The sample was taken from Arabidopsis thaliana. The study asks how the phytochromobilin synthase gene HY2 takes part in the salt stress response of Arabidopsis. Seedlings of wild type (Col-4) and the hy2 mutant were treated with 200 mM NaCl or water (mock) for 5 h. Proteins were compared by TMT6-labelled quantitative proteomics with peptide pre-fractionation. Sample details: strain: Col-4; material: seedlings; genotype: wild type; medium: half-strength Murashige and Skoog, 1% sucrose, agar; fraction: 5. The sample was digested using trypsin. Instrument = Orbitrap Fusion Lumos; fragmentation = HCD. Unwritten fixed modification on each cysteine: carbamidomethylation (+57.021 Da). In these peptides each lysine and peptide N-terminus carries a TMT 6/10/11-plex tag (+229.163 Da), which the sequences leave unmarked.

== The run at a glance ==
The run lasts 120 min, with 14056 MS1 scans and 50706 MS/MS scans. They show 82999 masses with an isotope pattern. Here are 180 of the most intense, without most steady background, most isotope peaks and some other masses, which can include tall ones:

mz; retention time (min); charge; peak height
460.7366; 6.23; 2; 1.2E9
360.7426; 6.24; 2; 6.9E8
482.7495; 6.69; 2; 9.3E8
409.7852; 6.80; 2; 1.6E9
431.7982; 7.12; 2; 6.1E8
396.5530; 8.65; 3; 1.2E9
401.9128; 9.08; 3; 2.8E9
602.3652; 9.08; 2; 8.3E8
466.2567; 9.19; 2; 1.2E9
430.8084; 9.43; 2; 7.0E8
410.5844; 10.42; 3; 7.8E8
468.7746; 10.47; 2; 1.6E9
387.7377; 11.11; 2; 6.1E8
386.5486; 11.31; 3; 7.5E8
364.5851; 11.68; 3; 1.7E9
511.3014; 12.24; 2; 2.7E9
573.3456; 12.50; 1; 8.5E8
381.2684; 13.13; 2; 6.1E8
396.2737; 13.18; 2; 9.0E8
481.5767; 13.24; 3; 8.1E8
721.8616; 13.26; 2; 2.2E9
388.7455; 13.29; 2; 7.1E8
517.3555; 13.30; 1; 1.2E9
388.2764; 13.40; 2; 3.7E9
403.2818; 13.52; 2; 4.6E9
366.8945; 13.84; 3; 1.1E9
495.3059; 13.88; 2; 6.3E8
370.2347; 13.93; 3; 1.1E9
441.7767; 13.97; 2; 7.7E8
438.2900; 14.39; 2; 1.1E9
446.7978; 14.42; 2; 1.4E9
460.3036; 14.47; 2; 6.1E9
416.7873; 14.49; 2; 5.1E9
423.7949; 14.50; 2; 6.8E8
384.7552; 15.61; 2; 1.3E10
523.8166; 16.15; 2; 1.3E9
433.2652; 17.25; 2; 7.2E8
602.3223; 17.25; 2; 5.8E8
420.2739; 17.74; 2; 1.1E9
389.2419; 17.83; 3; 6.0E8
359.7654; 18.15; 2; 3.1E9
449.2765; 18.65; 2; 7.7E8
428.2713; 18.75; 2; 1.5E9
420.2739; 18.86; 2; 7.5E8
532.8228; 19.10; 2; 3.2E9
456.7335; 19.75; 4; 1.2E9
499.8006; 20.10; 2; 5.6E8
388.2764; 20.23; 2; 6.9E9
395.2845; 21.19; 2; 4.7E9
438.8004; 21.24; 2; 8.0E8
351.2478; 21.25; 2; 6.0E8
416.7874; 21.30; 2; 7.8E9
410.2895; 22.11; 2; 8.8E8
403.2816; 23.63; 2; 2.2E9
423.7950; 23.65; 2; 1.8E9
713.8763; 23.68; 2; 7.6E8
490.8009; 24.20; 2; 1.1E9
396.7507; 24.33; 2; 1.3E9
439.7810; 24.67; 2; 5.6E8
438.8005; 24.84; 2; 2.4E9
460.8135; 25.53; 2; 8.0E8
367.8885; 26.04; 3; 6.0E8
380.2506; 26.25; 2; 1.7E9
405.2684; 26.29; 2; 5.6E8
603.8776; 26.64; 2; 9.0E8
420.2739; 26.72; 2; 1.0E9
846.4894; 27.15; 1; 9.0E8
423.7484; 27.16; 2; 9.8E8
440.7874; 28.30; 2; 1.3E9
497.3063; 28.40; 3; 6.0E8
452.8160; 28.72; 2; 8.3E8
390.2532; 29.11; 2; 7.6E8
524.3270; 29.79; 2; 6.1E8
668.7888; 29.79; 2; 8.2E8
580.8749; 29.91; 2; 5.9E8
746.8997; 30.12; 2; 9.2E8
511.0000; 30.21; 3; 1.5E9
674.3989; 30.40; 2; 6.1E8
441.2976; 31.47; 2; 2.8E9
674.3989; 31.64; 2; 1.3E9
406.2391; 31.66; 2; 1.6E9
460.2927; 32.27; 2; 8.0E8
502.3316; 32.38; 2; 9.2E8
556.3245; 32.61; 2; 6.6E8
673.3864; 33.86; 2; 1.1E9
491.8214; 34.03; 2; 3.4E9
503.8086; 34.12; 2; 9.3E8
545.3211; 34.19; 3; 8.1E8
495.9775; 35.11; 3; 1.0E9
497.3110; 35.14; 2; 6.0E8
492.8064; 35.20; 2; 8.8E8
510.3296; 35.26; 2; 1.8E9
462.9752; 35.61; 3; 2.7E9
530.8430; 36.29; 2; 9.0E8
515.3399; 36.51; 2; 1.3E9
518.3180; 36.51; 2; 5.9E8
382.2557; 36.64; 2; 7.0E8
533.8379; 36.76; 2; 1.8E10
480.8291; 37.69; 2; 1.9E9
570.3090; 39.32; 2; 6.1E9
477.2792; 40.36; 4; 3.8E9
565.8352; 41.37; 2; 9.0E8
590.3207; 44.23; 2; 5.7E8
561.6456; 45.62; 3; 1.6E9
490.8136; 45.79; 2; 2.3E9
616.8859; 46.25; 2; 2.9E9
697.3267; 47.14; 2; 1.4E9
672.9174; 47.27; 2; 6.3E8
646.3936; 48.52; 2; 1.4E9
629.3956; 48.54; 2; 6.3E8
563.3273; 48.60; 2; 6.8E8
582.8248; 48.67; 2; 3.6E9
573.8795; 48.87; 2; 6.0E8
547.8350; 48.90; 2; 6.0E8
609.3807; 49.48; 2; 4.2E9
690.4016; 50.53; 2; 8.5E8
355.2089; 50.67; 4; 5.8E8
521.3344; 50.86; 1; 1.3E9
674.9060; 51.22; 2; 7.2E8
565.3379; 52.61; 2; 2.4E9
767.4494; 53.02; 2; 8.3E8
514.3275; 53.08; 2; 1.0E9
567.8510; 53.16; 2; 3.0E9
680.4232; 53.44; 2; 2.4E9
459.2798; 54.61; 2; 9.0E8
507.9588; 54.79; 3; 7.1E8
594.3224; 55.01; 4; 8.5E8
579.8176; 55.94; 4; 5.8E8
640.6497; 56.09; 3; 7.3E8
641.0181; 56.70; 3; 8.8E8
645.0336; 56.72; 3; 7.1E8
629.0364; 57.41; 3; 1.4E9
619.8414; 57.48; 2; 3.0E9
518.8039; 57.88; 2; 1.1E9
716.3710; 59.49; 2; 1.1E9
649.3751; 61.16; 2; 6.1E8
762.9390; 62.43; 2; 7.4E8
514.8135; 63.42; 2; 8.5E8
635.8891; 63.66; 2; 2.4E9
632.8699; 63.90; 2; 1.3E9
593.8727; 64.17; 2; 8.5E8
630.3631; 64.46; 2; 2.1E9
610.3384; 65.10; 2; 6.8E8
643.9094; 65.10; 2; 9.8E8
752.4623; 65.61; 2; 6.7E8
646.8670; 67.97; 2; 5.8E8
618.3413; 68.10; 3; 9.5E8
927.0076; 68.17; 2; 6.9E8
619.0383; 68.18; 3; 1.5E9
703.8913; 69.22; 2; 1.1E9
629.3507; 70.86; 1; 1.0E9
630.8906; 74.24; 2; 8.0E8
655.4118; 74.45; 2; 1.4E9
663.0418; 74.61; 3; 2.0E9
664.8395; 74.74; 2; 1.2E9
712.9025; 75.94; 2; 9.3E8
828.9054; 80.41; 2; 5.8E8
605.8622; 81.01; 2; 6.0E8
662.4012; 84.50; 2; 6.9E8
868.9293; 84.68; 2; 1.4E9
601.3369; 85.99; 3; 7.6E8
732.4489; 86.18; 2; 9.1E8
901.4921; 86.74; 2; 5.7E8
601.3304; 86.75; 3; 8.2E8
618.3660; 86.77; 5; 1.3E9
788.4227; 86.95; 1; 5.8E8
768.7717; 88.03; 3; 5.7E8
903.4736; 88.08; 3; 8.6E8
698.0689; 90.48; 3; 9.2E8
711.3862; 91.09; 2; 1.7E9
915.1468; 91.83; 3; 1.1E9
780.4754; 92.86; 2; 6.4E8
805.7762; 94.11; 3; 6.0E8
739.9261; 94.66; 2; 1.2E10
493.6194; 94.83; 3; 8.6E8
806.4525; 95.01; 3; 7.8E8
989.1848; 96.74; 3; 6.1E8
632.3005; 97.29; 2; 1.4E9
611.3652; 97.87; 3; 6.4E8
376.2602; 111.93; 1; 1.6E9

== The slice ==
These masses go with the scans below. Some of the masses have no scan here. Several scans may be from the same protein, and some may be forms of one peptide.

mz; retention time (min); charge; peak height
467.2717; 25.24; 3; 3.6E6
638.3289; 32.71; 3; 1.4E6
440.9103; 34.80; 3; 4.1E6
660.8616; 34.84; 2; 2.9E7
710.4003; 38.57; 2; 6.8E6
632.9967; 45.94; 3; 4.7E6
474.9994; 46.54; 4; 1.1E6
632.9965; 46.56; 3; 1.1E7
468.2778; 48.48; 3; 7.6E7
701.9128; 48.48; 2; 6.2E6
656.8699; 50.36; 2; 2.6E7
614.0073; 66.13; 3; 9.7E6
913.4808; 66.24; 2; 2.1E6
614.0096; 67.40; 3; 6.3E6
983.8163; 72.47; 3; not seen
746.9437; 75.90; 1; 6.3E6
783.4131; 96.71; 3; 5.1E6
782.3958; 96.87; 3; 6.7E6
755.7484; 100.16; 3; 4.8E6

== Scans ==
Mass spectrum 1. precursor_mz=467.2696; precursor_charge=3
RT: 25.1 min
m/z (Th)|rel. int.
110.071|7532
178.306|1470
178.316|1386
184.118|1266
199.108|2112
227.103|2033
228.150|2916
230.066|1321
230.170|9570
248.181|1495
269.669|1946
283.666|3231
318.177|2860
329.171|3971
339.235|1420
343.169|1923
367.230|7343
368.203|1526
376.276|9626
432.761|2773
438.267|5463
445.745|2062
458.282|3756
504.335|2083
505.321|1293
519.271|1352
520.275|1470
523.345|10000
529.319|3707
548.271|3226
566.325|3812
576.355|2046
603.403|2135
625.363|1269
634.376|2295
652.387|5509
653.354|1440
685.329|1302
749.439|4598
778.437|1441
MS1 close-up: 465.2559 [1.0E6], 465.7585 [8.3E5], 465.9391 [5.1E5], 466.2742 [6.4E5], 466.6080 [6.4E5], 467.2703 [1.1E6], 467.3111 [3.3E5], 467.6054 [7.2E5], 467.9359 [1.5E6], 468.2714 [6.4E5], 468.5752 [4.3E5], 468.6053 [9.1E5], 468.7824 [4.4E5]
Possible sequences:
  LDAHSAAEK [0.65]
Annotation:
110.07: immonium H
230.17: intact tag
368.20: b5-H2O++
376.28: y1
458.28: b2
505.32: y2
520.28: y8-H2O++
529.32: b3
576.36: y3
Likely co-fragmented peptide: HAQSPEFK/3 at m/z 467.94, with b2 438.27, y2 523.35, b3 566.33, y3 652.39, b4 653.35, y4 749.44

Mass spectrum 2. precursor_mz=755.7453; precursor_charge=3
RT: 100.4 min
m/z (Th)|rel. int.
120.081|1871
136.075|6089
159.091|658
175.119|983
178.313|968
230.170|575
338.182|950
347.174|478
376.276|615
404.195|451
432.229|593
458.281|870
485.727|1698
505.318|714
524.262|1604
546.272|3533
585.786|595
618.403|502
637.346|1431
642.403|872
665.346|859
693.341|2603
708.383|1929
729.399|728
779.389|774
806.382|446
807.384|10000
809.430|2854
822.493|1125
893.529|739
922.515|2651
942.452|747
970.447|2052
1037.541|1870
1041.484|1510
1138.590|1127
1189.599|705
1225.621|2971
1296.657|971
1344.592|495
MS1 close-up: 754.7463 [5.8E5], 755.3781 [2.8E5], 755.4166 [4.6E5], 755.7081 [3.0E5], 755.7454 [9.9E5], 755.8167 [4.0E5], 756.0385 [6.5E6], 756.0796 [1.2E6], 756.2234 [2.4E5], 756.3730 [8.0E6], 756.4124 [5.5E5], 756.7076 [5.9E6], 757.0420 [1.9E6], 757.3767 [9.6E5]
Possible sequences:
  EVPSSWDSAALAGFIEK [0.90]
Annotation:
120.08: immonium F
159.09: immonium W
230.17: intact tag
376.28: y1
458.28: b2
505.32: y2
618.40: y3
729.40: b5
822.49: y5
893.53: y6
Likely co-fragmented peptide: SDGGFNYASTDLTALWYR/3 at m/z 756.04, with y1 175.12, y2 338.18, b2 432.23, y3 524.26, b4 546.27, y4 637.35, b5 693.34, y5 708.38, b6 807.38, y6 809.43, y7 922.52, b7 970.45, y8 1037.54, b8 1041.48, y9 1138.59, y10 1225.62, y11 1296.66, b11 1344.59

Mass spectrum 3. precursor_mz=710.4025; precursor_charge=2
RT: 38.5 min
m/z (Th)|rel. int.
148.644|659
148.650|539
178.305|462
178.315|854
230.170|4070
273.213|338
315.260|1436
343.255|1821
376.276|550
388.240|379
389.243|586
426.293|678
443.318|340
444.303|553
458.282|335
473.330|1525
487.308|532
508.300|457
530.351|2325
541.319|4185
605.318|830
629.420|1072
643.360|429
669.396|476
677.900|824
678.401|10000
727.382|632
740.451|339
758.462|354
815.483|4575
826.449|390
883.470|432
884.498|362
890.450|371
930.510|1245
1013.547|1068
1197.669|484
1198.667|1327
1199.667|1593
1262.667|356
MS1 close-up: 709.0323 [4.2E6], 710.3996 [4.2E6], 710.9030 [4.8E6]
Possible sequences:
  LM(ox)N(deam)GEVGPK [0.99]
Annotation:
230.17: intact tag
315.26: a1
343.26: b1
376.28: y1
426.29: b2-CH4SO
473.33: y2
530.35: y3
541.32: b3-CH4SO
605.32: b3
629.42: y4
678.40: p-CH4SO++
727.38: b5-CH4SO
740.45: y5-H2O
758.46: y5
815.48: y6
826.45: b6-CH4SO
883.47: b7-CH4SO
890.45: b6
930.51: y7
1013.55: y8-CH4SO

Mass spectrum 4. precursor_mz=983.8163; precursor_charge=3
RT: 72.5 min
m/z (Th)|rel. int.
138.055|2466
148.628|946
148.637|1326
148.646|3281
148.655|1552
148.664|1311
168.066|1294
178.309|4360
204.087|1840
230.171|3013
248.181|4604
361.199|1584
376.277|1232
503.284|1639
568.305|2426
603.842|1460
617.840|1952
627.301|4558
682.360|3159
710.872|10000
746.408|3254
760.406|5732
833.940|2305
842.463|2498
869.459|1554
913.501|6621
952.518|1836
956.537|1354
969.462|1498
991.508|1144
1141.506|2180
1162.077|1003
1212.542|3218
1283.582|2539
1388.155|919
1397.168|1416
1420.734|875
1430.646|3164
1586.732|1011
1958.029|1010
Possible sequences: no reliable match

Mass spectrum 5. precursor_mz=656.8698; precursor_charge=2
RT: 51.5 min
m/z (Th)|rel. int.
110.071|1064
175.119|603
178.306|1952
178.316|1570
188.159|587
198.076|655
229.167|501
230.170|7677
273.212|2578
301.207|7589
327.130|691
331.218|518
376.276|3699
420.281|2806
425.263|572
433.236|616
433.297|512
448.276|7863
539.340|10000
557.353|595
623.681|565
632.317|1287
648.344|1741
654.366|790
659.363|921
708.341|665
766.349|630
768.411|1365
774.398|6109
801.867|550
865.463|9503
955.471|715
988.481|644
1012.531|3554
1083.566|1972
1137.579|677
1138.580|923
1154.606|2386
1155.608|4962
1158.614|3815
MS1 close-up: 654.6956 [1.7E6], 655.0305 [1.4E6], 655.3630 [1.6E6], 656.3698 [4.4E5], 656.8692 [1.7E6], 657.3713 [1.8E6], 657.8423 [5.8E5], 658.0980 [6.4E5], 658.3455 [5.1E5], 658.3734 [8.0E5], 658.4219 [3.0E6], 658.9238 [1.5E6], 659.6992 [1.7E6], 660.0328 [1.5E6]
Possible sequences:
  AFPNDYK [0.99]
Annotation:
230.17: intact tag
273.21: a1
301.21: b1
327.13: PND internal
376.28: y1
420.28: a2
433.24: y5++
448.28: b2
539.34: y2
654.37: y3
768.41: y4
774.40: b5
865.46: y5
1012.53: y6

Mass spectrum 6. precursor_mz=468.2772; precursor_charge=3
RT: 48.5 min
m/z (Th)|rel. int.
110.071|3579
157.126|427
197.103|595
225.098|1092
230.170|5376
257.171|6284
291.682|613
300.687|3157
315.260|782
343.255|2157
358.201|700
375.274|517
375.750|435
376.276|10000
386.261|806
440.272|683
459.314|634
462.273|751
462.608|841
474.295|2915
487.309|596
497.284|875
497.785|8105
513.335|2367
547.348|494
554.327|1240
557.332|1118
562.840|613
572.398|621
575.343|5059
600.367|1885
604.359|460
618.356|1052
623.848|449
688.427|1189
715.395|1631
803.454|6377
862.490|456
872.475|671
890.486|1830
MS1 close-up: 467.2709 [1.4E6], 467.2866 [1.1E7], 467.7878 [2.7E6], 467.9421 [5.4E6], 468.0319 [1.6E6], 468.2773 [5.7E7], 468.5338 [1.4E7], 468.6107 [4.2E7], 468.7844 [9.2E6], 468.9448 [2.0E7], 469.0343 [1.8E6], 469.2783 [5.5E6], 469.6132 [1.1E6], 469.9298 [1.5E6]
Possible sequences:
  IMTLDSHK [0.99]
Annotation:
110.07: immonium H
197.10: SH-CO internal
225.10: SH internal
230.17: intact tag
257.17: y2++
291.68: y3-H2O++
300.69: y3++
315.26: a1
343.26: b1
358.20: y4++
376.28: y1
462.27: p-H2O+++
462.61: p-H2O+++ 13C
474.30: b2
513.34: y2
547.35: a3
557.33: b3-H2O
575.34: b3
600.37: y3
688.43: b4
715.40: y4
803.45: b5
862.49: a6
872.48: b6-H2O
890.49: b6

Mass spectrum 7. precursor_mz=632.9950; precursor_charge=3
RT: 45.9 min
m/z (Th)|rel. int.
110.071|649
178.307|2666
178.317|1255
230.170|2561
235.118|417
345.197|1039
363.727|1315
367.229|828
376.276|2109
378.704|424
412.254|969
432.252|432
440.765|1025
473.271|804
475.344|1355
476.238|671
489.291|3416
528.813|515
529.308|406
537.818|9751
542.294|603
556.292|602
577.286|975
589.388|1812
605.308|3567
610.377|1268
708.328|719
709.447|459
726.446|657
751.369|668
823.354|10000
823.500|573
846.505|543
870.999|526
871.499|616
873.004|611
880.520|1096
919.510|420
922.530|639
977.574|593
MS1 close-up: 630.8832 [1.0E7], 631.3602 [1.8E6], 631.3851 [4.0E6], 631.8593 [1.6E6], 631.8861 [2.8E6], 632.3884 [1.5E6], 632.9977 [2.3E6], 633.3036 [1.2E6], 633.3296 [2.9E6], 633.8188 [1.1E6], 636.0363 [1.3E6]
Possible sequences:
  DMTMDPPGPHNVK [0.99]
Annotation:
110.07: immonium H
230.17: intact tag
235.12: PH internal
345.20: b1
363.73: y4++
376.28: y1
412.25: y5++
432.25: y6-NH3++
440.77: y6++
475.34: y2
476.24: b2
489.29: y7++
529.31: y8-NH3++
537.82: y8++
577.29: b3
589.39: y3
708.33: b4
726.45: y4
823.35: b5
823.50: y5
880.52: y6
977.57: y7

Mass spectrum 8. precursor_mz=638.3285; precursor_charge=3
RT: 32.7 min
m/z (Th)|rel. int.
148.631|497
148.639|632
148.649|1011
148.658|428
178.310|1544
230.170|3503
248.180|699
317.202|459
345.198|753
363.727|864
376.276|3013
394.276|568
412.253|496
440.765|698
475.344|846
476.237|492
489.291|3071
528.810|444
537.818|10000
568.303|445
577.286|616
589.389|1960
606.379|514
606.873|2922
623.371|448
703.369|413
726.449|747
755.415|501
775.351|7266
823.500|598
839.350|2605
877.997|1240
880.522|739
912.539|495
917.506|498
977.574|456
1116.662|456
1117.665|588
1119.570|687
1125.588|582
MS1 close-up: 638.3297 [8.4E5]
Against scan 7, the neutral mass is about 16.00 Da heavier. Shared peaks include scan 7's y4++, y5, y5++, y6, y6++, y7, y7++ and y8++. Moved by the same mass: that scan's b5 to 839.35.
Possible sequences:
  DMTM(ox)DPPGPHNVK [0.99]
Annotation:
230.17: intact tag
317.20: a1
345.20: b1
363.73: y4++
376.28: y1
412.25: y5++
440.77: y6++
475.34: y2
476.24: b2
489.29: y7++
537.82: y8++
577.29: b3
589.39: y3
726.45: y4
775.35: b5-CH4SO
823.50: y5
839.35: b5
880.52: y6
977.57: y7

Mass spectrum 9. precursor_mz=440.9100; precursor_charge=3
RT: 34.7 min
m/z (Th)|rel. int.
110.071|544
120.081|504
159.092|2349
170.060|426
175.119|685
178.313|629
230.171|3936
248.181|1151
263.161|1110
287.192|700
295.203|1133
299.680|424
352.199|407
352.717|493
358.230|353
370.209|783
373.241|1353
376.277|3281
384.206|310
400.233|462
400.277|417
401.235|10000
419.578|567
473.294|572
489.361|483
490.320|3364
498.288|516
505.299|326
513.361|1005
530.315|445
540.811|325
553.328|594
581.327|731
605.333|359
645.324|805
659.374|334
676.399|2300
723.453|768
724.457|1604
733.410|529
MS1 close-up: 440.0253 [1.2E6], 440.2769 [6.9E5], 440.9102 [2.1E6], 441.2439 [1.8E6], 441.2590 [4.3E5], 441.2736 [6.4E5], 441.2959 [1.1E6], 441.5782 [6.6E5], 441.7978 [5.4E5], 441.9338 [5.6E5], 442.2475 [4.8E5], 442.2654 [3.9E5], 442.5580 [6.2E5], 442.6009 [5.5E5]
Possible sequences:
  GNPM(ox)WNK [0.99]
Annotation:
159.09: immonium W
230.17: intact tag
287.19: b1
373.24: a2
376.28: y1
384.21: b2-NH3
401.24: b2
419.58: p-CH4SO+++
473.29: y2-NH3
490.32: y2
498.29: b3
581.33: b4-CH4SO
645.32: b4
659.37: y3-NH3
676.40: y3

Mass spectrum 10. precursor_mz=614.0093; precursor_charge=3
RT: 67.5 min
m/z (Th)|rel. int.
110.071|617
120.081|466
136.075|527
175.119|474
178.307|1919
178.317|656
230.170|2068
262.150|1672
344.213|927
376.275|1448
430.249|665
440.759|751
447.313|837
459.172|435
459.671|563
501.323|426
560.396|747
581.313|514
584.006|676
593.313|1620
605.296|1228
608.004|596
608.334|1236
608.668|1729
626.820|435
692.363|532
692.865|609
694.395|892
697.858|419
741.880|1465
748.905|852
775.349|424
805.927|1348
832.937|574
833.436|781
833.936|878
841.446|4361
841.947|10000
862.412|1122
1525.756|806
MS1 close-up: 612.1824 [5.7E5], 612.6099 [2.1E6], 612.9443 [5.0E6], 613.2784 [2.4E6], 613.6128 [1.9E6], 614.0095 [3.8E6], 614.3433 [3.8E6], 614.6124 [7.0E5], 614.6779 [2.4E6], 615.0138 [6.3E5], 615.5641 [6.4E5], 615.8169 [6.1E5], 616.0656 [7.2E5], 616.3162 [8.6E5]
Possible sequences:
  STYIHEPPYFK [0.90]
Annotation:
110.07: immonium H
120.08: immonium F
136.08: immonium Y
230.17: intact tag
376.28: y1
440.76: y5++
581.31: b3
608.00: p-H2O+++
608.33: p-NH3+++
608.67: p-NH3+++ 13C
694.40: b4

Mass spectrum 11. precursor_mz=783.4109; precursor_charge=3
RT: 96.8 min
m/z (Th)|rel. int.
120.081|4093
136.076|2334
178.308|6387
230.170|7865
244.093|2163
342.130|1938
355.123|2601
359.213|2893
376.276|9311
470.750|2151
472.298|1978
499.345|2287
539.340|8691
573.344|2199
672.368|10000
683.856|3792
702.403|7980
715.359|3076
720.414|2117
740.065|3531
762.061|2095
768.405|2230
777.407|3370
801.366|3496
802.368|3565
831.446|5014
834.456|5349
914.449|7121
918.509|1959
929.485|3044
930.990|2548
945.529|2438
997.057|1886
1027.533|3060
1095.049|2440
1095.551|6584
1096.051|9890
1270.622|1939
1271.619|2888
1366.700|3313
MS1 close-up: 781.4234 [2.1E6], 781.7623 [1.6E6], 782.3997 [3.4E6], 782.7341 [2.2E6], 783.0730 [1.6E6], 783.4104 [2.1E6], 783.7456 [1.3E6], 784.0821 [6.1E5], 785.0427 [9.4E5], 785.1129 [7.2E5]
Possible sequences:
  SM(ox)SYSIIGGEMLEYYK at M+3 [0.90]
Annotation:
136.08: immonium Y
230.17: intact tag
244.09: GGE internal
376.28: y1
539.34: y2
702.40: y3
801.37: b5
802.37: b5 13C
831.45: y4
914.45: b6
1027.53: b7
1270.62: b10
1271.62: b10 13C

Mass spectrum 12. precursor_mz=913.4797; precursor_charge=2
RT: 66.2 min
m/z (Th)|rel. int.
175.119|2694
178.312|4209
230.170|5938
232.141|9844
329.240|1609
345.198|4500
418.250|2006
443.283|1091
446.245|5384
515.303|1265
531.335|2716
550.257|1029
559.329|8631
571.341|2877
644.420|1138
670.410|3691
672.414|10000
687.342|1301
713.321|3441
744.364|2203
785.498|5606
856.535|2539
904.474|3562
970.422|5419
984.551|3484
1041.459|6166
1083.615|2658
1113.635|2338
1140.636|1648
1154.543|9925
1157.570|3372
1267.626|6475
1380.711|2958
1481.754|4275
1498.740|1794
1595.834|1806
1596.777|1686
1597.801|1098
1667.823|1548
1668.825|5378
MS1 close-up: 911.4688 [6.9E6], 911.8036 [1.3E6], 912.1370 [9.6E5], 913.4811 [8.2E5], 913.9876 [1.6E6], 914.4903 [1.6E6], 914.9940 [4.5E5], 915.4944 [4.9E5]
Possible sequences:
  DTIILAGAEYGSGSSR [0.99]
Annotation:
175.12: y1
230.17: intact tag
345.20: b1
418.25: a2
446.25: b2
531.34: a3
550.26: y6
559.33: b3
644.42: a4
672.41: b4
713.32: y7
785.50: b5
856.54: b6
904.47: p-H2O++
970.42: y10
1041.46: y11
1113.64: b9
1154.54: y12
1267.63: y13
1380.71: y14
1481.75: y15

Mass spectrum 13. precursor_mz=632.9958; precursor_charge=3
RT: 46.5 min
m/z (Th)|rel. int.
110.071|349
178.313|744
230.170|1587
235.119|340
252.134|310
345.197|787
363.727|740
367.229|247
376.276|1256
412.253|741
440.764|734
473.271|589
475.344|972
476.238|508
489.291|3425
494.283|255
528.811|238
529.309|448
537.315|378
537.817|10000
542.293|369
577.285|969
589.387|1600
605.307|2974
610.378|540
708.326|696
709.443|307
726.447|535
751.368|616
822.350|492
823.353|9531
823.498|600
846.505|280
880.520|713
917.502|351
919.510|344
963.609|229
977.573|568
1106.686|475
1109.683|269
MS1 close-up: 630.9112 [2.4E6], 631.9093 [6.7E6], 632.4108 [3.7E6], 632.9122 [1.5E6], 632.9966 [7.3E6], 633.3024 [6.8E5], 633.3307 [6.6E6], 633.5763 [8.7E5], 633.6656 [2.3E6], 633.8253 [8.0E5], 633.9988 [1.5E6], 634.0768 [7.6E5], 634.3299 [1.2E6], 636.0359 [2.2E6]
The same precursor as scan 7. Recurring here: scan 7's y4++, y5, y5++, y6, y6++, y7, y7++ and y8++.
Possible sequences:
  DMTMDPPGPHNVK [0.99]
Annotation:
110.07: immonium H
230.17: intact tag
235.12: PH internal
252.13: PPG internal
345.20: b1
363.73: y4++
376.28: y1
412.25: y5++
440.76: y6++
475.34: y2
476.24: b2
489.29: y7++
537.82: y8++
577.29: b3
589.39: y3
708.33: b4
726.45: y4
823.35: b5
823.50: y5
880.52: y6
977.57: y7

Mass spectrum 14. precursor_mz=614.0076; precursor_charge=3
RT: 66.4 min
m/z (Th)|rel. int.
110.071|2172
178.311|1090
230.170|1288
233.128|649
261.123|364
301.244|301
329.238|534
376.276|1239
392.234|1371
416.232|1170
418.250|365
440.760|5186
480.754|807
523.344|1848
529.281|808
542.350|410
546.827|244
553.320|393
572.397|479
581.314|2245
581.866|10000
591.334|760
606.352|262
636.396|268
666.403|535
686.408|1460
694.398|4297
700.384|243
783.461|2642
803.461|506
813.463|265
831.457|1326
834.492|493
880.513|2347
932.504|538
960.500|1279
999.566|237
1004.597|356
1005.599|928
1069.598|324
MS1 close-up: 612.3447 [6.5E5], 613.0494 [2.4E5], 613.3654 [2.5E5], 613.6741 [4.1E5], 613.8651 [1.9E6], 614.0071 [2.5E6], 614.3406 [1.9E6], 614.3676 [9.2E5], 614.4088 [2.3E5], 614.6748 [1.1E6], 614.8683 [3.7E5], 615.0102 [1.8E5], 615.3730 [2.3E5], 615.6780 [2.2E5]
Same precursor as scan 10. The peaks in common include scan 10's b3, b4, y1 and y5++.
Possible sequences:
  STYIHEPPYFK [0.99]
Annotation:
110.07: immonium H
230.17: intact tag
233.13: PY-CO internal
261.12: PY internal
376.28: y1
392.23: y4++
416.23: b5++
418.25: b2
440.76: y5++
480.75: b6++
523.34: y2
529.28: b7++
553.32: a3
581.31: b3
666.40: a4
686.41: y3
694.40: b4
783.46: y4
803.46: a5
831.46: b5
880.51: y5
932.50: a6
960.50: b6

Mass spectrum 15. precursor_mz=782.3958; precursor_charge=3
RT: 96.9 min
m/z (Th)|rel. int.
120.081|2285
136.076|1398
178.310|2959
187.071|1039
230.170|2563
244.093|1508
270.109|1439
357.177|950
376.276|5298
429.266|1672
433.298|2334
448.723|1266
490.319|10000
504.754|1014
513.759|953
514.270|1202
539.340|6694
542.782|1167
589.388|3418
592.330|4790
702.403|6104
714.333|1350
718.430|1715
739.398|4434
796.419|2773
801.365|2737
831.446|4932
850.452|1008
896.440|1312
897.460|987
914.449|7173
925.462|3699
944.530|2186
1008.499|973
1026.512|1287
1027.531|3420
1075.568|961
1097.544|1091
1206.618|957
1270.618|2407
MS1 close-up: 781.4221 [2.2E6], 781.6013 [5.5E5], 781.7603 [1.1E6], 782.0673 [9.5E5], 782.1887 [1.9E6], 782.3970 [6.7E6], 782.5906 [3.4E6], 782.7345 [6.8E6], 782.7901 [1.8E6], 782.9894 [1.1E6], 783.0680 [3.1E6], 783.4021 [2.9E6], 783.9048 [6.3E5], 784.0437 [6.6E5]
Possible sequences:
  SM(ox)SYSIIGGEMLEYYK [0.90]
Annotation:
136.08: immonium Y
187.07: GE internal
230.17: intact tag
244.09: GGE internal
357.18: IGGE internal
376.28: y1
539.34: y2
702.40: y3
714.33: b4
801.37: b5
831.45: y4
850.45: b6-CH4SO
896.44: b6-H2O
914.45: b6
944.53: y5
1027.53: b7
1075.57: y6
1206.62: b10-CH4SO
1270.62: b10

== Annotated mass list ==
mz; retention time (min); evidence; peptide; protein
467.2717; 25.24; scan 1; LDAHSAAEK (uncertain); NSL1, if the peptide is right
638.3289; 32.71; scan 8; DMTM(ox)DPPGPHNVK; ACO3
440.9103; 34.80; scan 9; GNPM(ox)WNK; ACO3
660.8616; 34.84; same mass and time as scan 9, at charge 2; GNPM(ox)WNK; ACO3
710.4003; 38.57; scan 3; LM(ox)N(deam)GEVGPK; ACO3
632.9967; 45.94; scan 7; DMTMDPPGPHNVK; ACO3
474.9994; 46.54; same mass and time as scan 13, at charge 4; DMTMDPPGPHNVK; ACO3
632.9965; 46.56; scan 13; DMTMDPPGPHNVK; ACO3
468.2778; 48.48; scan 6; IMTLDSHK; PBD2
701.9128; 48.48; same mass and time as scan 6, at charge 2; IMTLDSHK; PBD2
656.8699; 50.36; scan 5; AFPNDYK; MLP423
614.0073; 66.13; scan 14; STYIHEPPYFK; ACO3 (or a close relative)
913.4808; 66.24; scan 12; DTIILAGAEYGSGSSR; ACO3 (or a close relative)
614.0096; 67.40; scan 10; STYIHEPPYFK; ACO3 (or a close relative)
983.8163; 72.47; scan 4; not assigned; -
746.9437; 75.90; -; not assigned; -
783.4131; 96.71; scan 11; SM(ox)SYSIIGGEMLEYYK at M+3; MLP423
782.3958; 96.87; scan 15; SM(ox)SYSIIGGEMLEYYK; MLP423
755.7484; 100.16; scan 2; EVPSSWDSAALAGFIEK; NSL1

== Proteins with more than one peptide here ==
- Scans 3, 7, 8, 9, 10, 12, 13 and 14: 5 peptides of Aconitate hydratase 3, mitochondrial (ACO3, Q9SIB9). These scans cover residues 715-721, 736-759, 829-837 and 862-877 of its 990 residues. 2 of the peptides could also come from a close relative.
- Scans 5, 11 and 15: 2 peptides of MLP-like protein 423 (MLP423, Q93VR4). These scans cover residues 34-40 and 83-98 of its 155 residues.